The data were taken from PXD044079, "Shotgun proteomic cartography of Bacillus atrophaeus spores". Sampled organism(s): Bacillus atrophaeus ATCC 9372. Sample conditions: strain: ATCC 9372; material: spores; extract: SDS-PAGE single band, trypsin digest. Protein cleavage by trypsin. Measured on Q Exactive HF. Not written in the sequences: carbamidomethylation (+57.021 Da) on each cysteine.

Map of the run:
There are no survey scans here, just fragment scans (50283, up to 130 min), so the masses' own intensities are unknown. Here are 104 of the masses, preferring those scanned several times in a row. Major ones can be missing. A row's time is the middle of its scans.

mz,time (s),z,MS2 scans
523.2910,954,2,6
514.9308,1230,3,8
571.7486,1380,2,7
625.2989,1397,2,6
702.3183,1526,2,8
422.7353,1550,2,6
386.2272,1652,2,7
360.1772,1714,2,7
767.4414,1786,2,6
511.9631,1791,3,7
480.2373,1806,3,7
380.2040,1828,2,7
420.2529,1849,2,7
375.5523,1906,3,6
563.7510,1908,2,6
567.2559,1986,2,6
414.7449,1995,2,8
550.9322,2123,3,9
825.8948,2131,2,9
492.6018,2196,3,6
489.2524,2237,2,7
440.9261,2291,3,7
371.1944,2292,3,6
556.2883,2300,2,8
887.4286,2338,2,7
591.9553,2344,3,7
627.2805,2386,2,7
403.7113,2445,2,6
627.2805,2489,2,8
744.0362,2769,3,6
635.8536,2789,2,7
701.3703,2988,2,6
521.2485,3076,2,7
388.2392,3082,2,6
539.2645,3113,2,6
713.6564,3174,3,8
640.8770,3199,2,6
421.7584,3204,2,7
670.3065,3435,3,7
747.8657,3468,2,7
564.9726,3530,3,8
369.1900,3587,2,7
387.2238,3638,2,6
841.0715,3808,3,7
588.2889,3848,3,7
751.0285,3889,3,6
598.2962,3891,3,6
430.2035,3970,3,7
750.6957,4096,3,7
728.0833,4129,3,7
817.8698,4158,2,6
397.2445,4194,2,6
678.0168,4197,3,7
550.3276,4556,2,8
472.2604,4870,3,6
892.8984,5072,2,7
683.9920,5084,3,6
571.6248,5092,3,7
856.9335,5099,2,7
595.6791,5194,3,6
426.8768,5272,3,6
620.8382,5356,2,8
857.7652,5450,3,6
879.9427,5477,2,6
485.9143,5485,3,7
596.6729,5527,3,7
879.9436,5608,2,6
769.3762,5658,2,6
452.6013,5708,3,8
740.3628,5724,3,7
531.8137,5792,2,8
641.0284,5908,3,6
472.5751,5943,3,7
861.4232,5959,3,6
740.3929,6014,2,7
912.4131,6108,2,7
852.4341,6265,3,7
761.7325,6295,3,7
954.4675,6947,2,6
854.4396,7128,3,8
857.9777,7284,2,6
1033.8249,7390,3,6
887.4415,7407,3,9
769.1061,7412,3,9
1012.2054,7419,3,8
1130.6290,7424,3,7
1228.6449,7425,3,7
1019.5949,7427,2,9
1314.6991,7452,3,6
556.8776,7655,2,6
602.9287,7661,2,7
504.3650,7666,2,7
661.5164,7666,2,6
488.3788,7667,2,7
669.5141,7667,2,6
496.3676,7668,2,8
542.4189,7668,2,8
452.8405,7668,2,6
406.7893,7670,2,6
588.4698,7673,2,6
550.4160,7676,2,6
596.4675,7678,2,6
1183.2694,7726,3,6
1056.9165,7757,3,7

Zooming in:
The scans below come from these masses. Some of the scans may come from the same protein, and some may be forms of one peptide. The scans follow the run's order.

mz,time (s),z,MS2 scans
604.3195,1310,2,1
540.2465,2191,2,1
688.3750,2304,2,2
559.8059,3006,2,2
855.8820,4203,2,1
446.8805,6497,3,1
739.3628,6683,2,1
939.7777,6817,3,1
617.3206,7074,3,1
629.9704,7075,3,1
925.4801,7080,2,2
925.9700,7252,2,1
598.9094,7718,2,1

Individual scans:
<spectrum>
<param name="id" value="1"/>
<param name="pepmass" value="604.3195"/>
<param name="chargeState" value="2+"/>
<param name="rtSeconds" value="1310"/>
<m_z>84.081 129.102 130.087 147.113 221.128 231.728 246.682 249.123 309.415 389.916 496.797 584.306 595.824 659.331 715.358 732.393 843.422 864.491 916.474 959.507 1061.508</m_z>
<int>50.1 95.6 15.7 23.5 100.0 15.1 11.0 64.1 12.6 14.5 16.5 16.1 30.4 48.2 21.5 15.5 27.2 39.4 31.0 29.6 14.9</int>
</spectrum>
Peaks accounted for:
  84.081 imm. K-NH3
  129.102 y1-H2O+
  130.087 y1-NH3+
  147.113 y1+
  659.331 y6+
  916.474 y9+
  1061.508 b10+
Ranking:
1. KYASVPSEQAK | 0.90
2. TFVQQAKEEK | 0.05
Source protein: Acetyl-coenzyme A carboxylase carboxyl transferase subunit beta (accD, A0ABM5LZR9)

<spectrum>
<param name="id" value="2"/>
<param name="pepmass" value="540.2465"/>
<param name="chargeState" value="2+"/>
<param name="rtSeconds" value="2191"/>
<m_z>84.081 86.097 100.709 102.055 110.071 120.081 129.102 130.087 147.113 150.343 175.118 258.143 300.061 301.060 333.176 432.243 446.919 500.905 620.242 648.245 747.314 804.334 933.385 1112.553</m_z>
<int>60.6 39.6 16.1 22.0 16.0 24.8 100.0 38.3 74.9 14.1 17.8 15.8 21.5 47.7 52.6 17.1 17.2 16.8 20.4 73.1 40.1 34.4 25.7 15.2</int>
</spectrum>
Peaks accounted for:
  84.081 imm. K-NH3
  102.055 imm. E
  129.102 y1-H2O+
  130.087 y1-NH3+
  147.113 y1+
  258.143 y2-H2O+
  333.176 y3+
  432.243 y4+
  648.245 b7+
  747.314 b8+
  804.334 b9+
  933.385 b10+
Ranking:
1. MGS[Dehydrated]M[Oxidation]GSVVGEK | 0.20
2. M[Oxidation]GS[Dehydrated]MGSVVGEK | 0.10
3. M[Oxidation]GSMGS[Dehydrated]VVGEK | 0.10
4. another sequence or form | 0.60
Source protein: Acetyl-coenzyme A carboxylase carboxyl transferase subunit beta (accD, A0ABM5LZR9), if the peptide is right

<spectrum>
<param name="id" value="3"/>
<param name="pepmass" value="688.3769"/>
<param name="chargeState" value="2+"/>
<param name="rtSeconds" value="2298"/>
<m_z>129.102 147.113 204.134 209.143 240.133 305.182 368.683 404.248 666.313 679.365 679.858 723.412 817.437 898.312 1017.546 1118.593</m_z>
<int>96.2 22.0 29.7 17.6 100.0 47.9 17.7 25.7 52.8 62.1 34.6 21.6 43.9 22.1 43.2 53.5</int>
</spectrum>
Peaks accounted for:
  129.102 y1-H2O+
  147.113 y1+
  204.134 y2+
  240.133 b2-H2O+
  305.182 y3+
  404.248 y4+
  679.365 p-H2O++
  679.858 p-NH3++
  817.437 y8+
  1017.546 y10+
  1118.593 y11+
Ranking:
1. EKTSLNEAVVTGK | 0.99
Source protein: Acetyl-coenzyme A carboxylase carboxyl transferase subunit beta (accD, A0ABM5LZR9)

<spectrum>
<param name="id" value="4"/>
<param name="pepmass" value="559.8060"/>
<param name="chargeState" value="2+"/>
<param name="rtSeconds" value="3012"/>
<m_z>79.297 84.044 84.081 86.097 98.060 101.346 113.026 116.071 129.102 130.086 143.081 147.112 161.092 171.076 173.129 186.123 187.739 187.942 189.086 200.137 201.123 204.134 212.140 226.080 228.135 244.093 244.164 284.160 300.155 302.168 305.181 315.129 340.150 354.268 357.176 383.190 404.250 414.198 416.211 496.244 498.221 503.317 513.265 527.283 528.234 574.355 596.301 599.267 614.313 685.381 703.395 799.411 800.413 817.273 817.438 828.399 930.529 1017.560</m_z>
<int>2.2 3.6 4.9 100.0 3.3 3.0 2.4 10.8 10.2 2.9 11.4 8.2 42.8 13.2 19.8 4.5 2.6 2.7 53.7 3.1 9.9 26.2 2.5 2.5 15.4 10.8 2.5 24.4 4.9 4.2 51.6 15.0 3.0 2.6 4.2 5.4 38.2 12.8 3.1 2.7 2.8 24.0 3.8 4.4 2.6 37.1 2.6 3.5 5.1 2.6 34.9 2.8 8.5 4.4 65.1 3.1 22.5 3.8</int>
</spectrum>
Against scan 3, this peptide measures about 257.14 Da lighter. The peaks in common include scan 3's y1+, y2+, y3+, y4+, y8+ and y10+.
Peaks accounted for:
  84.044 imm. E-H2O
  84.081 imm. K-NH3
  86.097 imm. L/I
  129.102 y1-H2O+
  130.086 y1-NH3+
  147.112 y1+
  161.092 a2+
  171.076 b2-H2O+
  173.129 int(SL-CO)
  186.123 y2-H2O+
  189.086 b2+
  200.137 int(LN-CO)
  201.123 int(SL)
  204.134 y2+
  226.080 int(NE-H2O)
  228.135 int(LN)
  244.093 int(NE)
  284.160 b3-H2O+
  300.155 int(EAV)
  302.168 b3+
  305.181 y3+
  315.129 int(NEA)
  357.176 int(LNE)
  404.250 y4+
  414.198 int(NEAV)
  416.211 b4+
  503.317 y5+
  528.234 b5-NH3+
  574.355 y6+
  599.267 b6-NH3+
  685.381 y7-H2O+
  703.395 y7+
  800.413 y8-NH3+
  817.438 y8+
  930.529 y9+
  1017.560 y10+
Ranking:
1. TSLNEAVVTGK | 0.99
Source protein: Acetyl-coenzyme A carboxylase carboxyl transferase subunit beta (accD, A0ABM5LZR9)

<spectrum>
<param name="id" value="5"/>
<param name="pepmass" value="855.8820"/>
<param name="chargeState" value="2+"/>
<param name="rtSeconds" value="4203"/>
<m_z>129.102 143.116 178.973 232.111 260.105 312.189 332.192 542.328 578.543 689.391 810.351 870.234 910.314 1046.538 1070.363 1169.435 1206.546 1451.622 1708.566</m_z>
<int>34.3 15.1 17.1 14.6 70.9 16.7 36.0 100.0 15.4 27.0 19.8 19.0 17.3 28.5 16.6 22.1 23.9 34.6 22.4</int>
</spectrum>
Peaks accounted for:
  129.102 y1-H2O+
  232.111 a2+
  260.105 b2+
  332.192 y3+
  542.328 y5+
  689.391 y6+
  1046.538 y9+
  1169.435 b9+
Ranking:
1. VCMNCGYHFPLNAK | 0.90
Source protein: Acetyl-coenzyme A carboxylase carboxyl transferase subunit beta (accD, A0ABM5LZR9)

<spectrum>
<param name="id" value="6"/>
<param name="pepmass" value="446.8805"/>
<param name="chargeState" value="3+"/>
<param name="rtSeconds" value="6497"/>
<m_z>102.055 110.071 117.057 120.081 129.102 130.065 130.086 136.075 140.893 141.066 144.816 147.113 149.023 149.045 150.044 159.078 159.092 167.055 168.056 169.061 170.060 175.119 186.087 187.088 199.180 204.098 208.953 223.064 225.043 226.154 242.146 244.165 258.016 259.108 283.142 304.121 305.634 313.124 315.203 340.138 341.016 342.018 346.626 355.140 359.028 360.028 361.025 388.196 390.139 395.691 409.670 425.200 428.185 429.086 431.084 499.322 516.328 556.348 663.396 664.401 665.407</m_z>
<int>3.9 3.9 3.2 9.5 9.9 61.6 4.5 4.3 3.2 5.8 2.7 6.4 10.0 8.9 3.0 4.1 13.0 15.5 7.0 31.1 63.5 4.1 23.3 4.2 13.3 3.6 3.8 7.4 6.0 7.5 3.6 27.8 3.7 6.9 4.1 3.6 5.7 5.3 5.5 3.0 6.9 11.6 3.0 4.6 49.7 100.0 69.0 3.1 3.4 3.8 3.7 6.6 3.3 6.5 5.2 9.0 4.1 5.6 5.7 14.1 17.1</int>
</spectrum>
Peaks accounted for: -
Ranking: unknown

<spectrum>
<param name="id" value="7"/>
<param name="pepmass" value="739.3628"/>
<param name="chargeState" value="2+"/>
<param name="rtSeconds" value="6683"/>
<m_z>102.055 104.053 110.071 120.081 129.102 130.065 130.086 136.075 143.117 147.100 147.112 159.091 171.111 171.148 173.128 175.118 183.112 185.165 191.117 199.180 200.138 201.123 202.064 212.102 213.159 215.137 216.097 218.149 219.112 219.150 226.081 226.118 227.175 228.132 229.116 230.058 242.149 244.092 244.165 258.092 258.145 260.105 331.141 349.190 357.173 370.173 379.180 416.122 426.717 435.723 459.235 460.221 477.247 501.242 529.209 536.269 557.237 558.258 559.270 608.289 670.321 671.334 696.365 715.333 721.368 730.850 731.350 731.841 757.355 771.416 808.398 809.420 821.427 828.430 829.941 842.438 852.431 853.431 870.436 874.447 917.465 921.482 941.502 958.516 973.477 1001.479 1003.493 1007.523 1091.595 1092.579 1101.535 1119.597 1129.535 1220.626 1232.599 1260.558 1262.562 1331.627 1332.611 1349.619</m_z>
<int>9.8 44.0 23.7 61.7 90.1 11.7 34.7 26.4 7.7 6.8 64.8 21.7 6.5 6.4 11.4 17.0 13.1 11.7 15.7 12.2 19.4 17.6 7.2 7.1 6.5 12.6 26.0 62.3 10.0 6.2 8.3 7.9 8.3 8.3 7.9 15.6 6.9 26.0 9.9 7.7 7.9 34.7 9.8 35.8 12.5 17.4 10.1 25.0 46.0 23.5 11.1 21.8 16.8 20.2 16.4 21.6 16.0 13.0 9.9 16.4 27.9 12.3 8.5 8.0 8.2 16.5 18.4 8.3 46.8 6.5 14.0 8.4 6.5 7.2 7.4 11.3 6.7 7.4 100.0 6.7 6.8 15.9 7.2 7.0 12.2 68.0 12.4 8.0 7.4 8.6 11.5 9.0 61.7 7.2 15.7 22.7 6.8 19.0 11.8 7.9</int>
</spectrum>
Peaks accounted for:
  104.053 imm. M
  129.102 y1-H2O+
  130.086 y1-NH3+
  143.117 int(GI-CO)
  147.112 y1+
  171.111 int(GI)
  199.180 int(IL-CO)
  200.138 y2-H2O+
  201.123 y2-NH3+
  212.102 b2-CH4SO+
  218.149 y2+
  219.150 y2+ iso1
  227.175 int(IL)
  258.092 b2-H2O+
  260.105 int(MQ)
  331.141 int(QMA)
  349.190 y3+
  459.235 y4-H2O+
  460.221 y4-NH3+
  477.247 y4+
  557.237 b5+
  608.289 y5+
  670.321 b6+
  721.368 y6+
  730.850 p-NH3++
  731.350 p-NH3++ iso1
  757.355 b7+
  808.398 y7+
  842.438 a8+
  852.431 b8-H2O+
  853.431 b8-H2O+ iso1
  870.436 b8+
  921.482 y8+
  973.477 a9+
  1001.479 b9+
  1091.595 y10+
  1101.535 a10+
  1129.535 b10+
  1260.558 b11+
  1331.627 b12+
Ranking:
1. M[Oxidation]QE[Dehydrated]GILSLMQMAK | 0.55
2. another sequence or form | 0.45
Source protein: Acetyl-coenzyme A carboxylase carboxyl transferase subunit beta (accD, A0ABM5LZR9), if the peptide is right

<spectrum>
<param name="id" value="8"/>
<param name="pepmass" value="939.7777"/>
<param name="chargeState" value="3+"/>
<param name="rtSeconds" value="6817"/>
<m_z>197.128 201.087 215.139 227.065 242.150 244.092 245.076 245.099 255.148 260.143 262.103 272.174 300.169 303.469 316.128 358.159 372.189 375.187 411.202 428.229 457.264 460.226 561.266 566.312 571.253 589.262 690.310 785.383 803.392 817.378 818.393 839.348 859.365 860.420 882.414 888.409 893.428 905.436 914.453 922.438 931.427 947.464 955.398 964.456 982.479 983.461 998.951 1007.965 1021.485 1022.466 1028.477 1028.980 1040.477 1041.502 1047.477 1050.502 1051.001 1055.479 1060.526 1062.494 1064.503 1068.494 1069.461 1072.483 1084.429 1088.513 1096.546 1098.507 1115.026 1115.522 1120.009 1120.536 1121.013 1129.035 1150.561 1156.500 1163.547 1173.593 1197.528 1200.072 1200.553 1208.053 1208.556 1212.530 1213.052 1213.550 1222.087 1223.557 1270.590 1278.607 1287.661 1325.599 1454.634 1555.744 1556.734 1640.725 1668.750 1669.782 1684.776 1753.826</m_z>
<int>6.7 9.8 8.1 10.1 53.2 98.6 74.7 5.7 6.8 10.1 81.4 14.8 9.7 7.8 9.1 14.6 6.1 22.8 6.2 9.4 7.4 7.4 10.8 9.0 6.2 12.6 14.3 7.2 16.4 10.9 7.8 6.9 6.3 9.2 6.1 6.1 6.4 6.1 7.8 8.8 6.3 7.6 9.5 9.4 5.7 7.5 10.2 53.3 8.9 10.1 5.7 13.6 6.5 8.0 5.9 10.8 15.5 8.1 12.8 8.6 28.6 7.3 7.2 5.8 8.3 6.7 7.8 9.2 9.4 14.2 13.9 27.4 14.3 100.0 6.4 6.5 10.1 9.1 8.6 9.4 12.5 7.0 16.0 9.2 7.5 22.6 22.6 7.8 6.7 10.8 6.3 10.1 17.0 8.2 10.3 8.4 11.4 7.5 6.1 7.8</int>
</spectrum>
Peaks accounted for:
  197.128 int(TL-H2O)
  201.087 b2+
  215.139 int(TL)
  242.150 int(LQ)
  244.092 y2-H2O+
  245.076 y2-NH3+
  260.143 int(MK)
  262.103 y2+
  272.174 int(WL-CO)
  300.169 int(WL)
  316.128 int(EW)
  358.159 y3-NH3+
  375.187 y3+
  428.229 int(WLQ)
  460.226 b4+
  561.266 y4+
  571.253 b5-H2O+
  589.262 b5+
  690.310 b6+
  785.383 b7-H2O+
  803.392 b7+
  860.420 b8+
  893.428 b16++
  947.464 b9+
  998.951 b19-H2O++
  1007.965 b19++
  1055.479 y19-H2O++
  1060.526 b10+
  1064.503 b20++
  1115.026 y20++
  1115.522 y20++ iso1
  1120.009 b21-H2O++
  1129.035 b21++
  1213.052 b22-H2O++
  1213.550 b22-NH3++
  1278.607 b23++
  1287.661 b12+
  1555.744 b14+
  1556.734 b14+ iso1
  1684.776 b15+
Ranking:
1. AEMKETLGSLLNMHETGGDIEWLQD | 0.99
Source protein: Acetyl-coenzyme A carboxylase carboxyl transferase subunit beta (accD, A0ABM5LZR9)

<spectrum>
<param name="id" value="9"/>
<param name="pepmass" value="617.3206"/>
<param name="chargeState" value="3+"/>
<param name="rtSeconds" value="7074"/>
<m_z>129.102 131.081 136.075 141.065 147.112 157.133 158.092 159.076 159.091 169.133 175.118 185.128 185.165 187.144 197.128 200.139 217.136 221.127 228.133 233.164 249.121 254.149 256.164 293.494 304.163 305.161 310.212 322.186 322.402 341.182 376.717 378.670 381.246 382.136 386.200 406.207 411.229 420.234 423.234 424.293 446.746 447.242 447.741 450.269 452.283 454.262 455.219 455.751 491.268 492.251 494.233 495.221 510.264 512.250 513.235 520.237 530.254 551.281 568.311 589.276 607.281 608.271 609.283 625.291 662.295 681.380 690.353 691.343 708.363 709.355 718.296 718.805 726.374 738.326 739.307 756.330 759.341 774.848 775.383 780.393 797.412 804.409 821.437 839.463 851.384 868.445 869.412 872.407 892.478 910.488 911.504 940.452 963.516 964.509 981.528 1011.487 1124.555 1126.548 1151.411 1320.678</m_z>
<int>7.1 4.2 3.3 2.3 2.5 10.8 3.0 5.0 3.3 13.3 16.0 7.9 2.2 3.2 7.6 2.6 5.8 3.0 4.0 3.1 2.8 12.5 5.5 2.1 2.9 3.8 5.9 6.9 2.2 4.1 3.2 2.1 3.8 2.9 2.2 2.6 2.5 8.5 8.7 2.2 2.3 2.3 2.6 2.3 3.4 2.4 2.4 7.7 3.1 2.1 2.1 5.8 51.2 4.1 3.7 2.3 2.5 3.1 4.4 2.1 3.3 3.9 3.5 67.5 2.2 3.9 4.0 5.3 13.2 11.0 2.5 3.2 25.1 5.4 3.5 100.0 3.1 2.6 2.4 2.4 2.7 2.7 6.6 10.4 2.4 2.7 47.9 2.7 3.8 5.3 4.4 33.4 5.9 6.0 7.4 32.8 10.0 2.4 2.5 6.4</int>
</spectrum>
Peaks accounted for:
  131.081 a2+
  141.065 b2-H2O+
  157.133 int(IA-CO)
  158.092 y1-NH3+
  159.076 b2+
  169.133 int(PV-CO)
  175.118 y1+
  185.128 int(IA)
  197.128 int(PV)
  200.139 int(IN-CO)
  221.127 int(TF-CO)
  228.133 int(IN)
  249.121 int(TF)
  254.149 b3-H2O+
  256.164 int(IAA)
  305.161 y2-NH3+
  310.212 int(PVI)
  322.186 y2+
  341.182 int(GSPV)
  378.670 y6++
  381.246 int(PVIA)
  386.200 b4+
  406.207 y3-NH3+
  423.234 y3+
  452.283 int(PVIAA)
  492.251 y4-H2O+
  510.264 y4+
  512.250 b6-H2O+
  513.235 b6-NH3+
  530.254 b6+
  607.281 y5-H2O+
  608.271 y5-NH3+
  625.291 y5+
  708.363 b8-H2O+
  709.355 b8-NH3+
  726.374 b8+
  738.326 y6-H2O+
  739.307 y6-NH3+
  756.330 y6+
  821.437 b9-H2O+
  839.463 b9+
  869.412 y7+
  892.478 b10-H2O+
  910.488 b10+
  940.452 y8+
  963.516 b11-H2O+
  964.509 b11-NH3+
  981.528 b11+
  1011.487 y9+
  1124.555 y10+
  1320.678 y12+
Ranking:
1. GTINGSPVIAAIMDSTFR | 0.99
Source protein: Acetyl-coenzyme A carboxylase carboxyl transferase subunit beta (accD, A0ABM5LZR9)

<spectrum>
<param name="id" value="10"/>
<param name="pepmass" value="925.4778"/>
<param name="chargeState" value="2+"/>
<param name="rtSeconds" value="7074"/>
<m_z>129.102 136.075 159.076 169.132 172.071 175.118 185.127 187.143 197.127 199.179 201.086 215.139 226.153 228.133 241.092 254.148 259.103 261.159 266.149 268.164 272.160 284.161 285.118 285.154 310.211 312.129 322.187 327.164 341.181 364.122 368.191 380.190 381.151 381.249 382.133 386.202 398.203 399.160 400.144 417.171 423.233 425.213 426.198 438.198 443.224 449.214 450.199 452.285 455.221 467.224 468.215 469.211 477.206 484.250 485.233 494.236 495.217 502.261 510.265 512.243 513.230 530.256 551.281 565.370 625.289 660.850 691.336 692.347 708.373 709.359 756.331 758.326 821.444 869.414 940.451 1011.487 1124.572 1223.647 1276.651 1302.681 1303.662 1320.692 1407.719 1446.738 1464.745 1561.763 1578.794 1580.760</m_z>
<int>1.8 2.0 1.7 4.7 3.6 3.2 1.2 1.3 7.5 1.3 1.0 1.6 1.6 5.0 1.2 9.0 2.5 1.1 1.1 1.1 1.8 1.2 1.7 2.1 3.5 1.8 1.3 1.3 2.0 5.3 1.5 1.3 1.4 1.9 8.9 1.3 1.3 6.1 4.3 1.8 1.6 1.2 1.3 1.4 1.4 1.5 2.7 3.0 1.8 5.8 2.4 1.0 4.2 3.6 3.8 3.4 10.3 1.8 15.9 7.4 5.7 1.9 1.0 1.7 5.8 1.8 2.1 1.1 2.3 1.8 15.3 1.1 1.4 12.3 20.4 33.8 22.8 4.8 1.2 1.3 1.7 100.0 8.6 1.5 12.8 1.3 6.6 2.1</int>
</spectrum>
Same neutral mass as scan 9, in a different charge state and at about the same time. Recurring here: that scan's y4+, y5+, y6+, y7+, y8+, y9+, y10+ and y12+.
Peaks accounted for:
  159.076 b2+
  169.132 int(PV-CO)
  172.071 int(NG)
  175.118 y1+
  185.127 int(IA)
  187.143 int(TI-CO)
  197.127 int(PV)
  215.139 int(TI)
  228.133 int(IN)
  241.092 int(NGS-H2O)
  254.148 b3-H2O+
  259.103 int(NGS)
  266.149 int(SPV-H2O)
  272.160 b3+
  284.161 int(SPV)
  285.154 int(ING)
  310.211 int(PVI)
  322.187 y2+
  341.181 int(GSPV)
  368.191 b4-H2O+
  381.249 int(PVIA)
  386.202 b4+
  423.233 y3+
  425.213 b5-H2O+
  426.198 b5-NH3+
  443.224 b5+
  452.285 int(PVIAA)
  502.261 a6+
  510.265 y4+
  512.243 b6-H2O+
  513.230 b6-NH3+
  530.256 b6+
  565.370 int(PVIAAI)
  625.289 y5+
  660.850 y12++
  756.331 y6+
  821.444 b9-H2O+
  869.414 y7+
  940.451 y8+
  1011.487 y9+
  1124.572 y10+
  1223.647 y11+
  1302.681 y12-H2O+
  1303.662 y12-NH3+
  1320.692 y12+
  1407.719 y13+
  1446.738 y14-H2O+
  1464.745 y14+
  1561.763 y15-NH3+
  1578.794 y15+
Ranking:
1. GTINGSPVIAAIMDSTFR | 0.99
Source protein: Acetyl-coenzyme A carboxylase carboxyl transferase subunit beta (accD, A0ABM5LZR9)

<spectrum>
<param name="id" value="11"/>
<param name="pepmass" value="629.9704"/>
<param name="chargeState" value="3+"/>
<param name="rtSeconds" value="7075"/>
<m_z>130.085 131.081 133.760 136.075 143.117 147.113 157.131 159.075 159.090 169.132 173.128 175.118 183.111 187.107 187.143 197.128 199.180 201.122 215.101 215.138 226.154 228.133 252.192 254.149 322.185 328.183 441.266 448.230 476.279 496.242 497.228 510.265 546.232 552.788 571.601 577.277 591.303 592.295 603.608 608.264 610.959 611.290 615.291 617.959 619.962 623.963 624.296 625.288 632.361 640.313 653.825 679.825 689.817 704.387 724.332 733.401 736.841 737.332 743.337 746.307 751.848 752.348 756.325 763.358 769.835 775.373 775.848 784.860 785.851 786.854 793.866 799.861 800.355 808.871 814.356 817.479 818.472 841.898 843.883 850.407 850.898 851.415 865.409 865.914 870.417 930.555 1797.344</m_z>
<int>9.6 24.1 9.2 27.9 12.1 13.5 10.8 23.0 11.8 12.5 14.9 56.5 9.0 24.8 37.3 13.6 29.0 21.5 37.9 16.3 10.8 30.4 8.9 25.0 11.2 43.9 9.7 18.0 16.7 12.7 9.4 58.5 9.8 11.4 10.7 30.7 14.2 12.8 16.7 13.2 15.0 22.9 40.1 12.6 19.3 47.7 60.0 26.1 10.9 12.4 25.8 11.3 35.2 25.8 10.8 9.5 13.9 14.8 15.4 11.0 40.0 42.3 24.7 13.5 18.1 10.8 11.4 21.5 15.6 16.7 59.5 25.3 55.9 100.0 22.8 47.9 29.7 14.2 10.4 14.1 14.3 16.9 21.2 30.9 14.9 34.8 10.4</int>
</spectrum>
Peaks accounted for: -
Ranking: unknown

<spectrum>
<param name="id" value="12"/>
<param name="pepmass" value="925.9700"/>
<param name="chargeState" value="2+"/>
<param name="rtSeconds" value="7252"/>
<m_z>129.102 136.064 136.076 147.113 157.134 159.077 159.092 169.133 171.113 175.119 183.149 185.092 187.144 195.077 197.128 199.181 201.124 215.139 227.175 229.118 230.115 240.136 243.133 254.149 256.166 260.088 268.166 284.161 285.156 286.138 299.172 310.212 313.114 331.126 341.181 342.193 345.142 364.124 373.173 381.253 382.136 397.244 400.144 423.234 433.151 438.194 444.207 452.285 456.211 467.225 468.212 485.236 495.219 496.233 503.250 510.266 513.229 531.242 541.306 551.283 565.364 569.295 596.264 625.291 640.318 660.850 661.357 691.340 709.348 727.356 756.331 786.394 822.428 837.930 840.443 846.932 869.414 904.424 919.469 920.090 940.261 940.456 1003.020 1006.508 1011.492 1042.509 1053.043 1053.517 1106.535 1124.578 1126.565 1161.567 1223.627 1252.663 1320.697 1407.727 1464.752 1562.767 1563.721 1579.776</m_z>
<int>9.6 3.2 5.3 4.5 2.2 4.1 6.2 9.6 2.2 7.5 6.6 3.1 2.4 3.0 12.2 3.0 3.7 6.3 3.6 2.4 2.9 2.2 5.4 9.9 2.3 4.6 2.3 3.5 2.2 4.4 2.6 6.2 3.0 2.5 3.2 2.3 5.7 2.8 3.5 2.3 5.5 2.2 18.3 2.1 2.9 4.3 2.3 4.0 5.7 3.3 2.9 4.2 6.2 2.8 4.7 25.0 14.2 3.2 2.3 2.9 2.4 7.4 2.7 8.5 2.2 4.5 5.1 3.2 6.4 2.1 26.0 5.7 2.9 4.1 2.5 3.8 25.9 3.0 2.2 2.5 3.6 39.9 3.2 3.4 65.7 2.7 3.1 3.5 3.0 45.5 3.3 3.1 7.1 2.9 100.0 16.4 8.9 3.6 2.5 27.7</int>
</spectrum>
Against scan 10, the neutral mass is about 0.98 Da heavier. Shared peaks include scan 10's y8+, y9+, y10+, y11+, y12+, y12++, y13+ and y14+. Shifted by that mass: that scan's b5+ to 444.207, b6+ to 531.242, y15+ to 1579.776.
Peaks accounted for:
  159.077 b2+
  169.133 int(PV-CO)
  175.119 y1+
  185.092 int(SP)
  187.144 int(TI-CO)
  197.128 int(PV)
  201.124 int(IN[Deamidated]-CO)
  215.139 int(TI)
  229.118 int(IN[Deamidated])
  254.149 b3-H2O+
  256.166 int(IAA)
  260.088 int(N[Deamidated]GS)
  284.161 int(SPV)
  286.138 int(IN[Deamidated]G)
  310.212 int(PVI)
  341.181 int(GSPV)
  373.173 int(IN[Deamidated]GS)
  397.244 int(SPVI)
  423.234 y3+
  444.207 b5+
  452.285 int(PVIAA)
  510.266 y4+
  513.229 b6-H2O+
  531.242 b6+
  625.291 y5+
  660.850 y12++
  661.357 y12++ iso1
  709.348 b8-H2O+
  727.356 b8+
  756.331 y6+
  822.428 b9-H2O+
  837.930 y16-H2O++
  840.443 b9+
  846.932 y16++
  869.414 y7+
  940.456 y8+
  1011.492 y9+
  1124.578 y10+
  1223.627 y11+
  1320.697 y12+
  1407.727 y13+
  1464.752 y14+
  1562.767 y15-NH3+
  1579.776 y15+
Ranking:
1. GTIN[Deamidated]GSPVIAAIMDSTFR | 0.99
Source protein: Acetyl-coenzyme A carboxylase carboxyl transferase subunit beta (accD, A0ABM5LZR9)

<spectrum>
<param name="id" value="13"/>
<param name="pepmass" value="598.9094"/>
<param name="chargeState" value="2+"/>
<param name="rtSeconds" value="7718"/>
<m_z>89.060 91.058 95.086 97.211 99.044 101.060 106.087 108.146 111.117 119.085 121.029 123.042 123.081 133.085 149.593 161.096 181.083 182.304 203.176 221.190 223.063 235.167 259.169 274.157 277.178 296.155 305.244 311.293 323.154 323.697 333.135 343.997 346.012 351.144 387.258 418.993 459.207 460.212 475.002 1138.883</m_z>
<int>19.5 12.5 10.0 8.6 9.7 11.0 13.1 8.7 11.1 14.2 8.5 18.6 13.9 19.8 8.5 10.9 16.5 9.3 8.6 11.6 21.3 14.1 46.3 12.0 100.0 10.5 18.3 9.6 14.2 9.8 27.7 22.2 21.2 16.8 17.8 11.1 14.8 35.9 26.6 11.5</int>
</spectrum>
Peaks accounted for: -
Ranking: no reliable match

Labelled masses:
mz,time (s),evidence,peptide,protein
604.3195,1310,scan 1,KYASVPSEQAK,accD
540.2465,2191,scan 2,MGS[Dehydrated]M[Oxidation]GSVVGEK (only a guess),"accD, if the peptide is right"
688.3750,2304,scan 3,EKTSLNEAVVTGK,accD
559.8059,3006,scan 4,TSLNEAVVTGK,accD
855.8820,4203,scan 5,VCMNCGYHFPLNAK,accD
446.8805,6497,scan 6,unknown,-
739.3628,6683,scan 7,M[Oxidation]QE[Dehydrated]GILSLMQMAK (uncertain),"accD, if the peptide is right"
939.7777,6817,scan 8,AEMKETLGSLLNMHETGGDIEWLQD,accD
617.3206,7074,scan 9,GTINGSPVIAAIMDSTFR,accD
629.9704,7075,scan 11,unknown,-
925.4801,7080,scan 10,GTINGSPVIAAIMDSTFR,accD
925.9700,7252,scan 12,GTIN[Deamidated]GSPVIAAIMDSTFR,accD
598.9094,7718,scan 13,unknown,-

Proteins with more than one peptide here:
- Scans 1, 3, 4, 5, 8, 9, 10 and 12: 6 peptides of Acetyl-coenzyme A carboxylase carboxyl transferase subunit beta (accD, A0ABM5LZR9). These scans cover residues 11-21, 50-63, 102-132 and 266-290 of its 290 residues. Scans 2 and 7 may belong here too.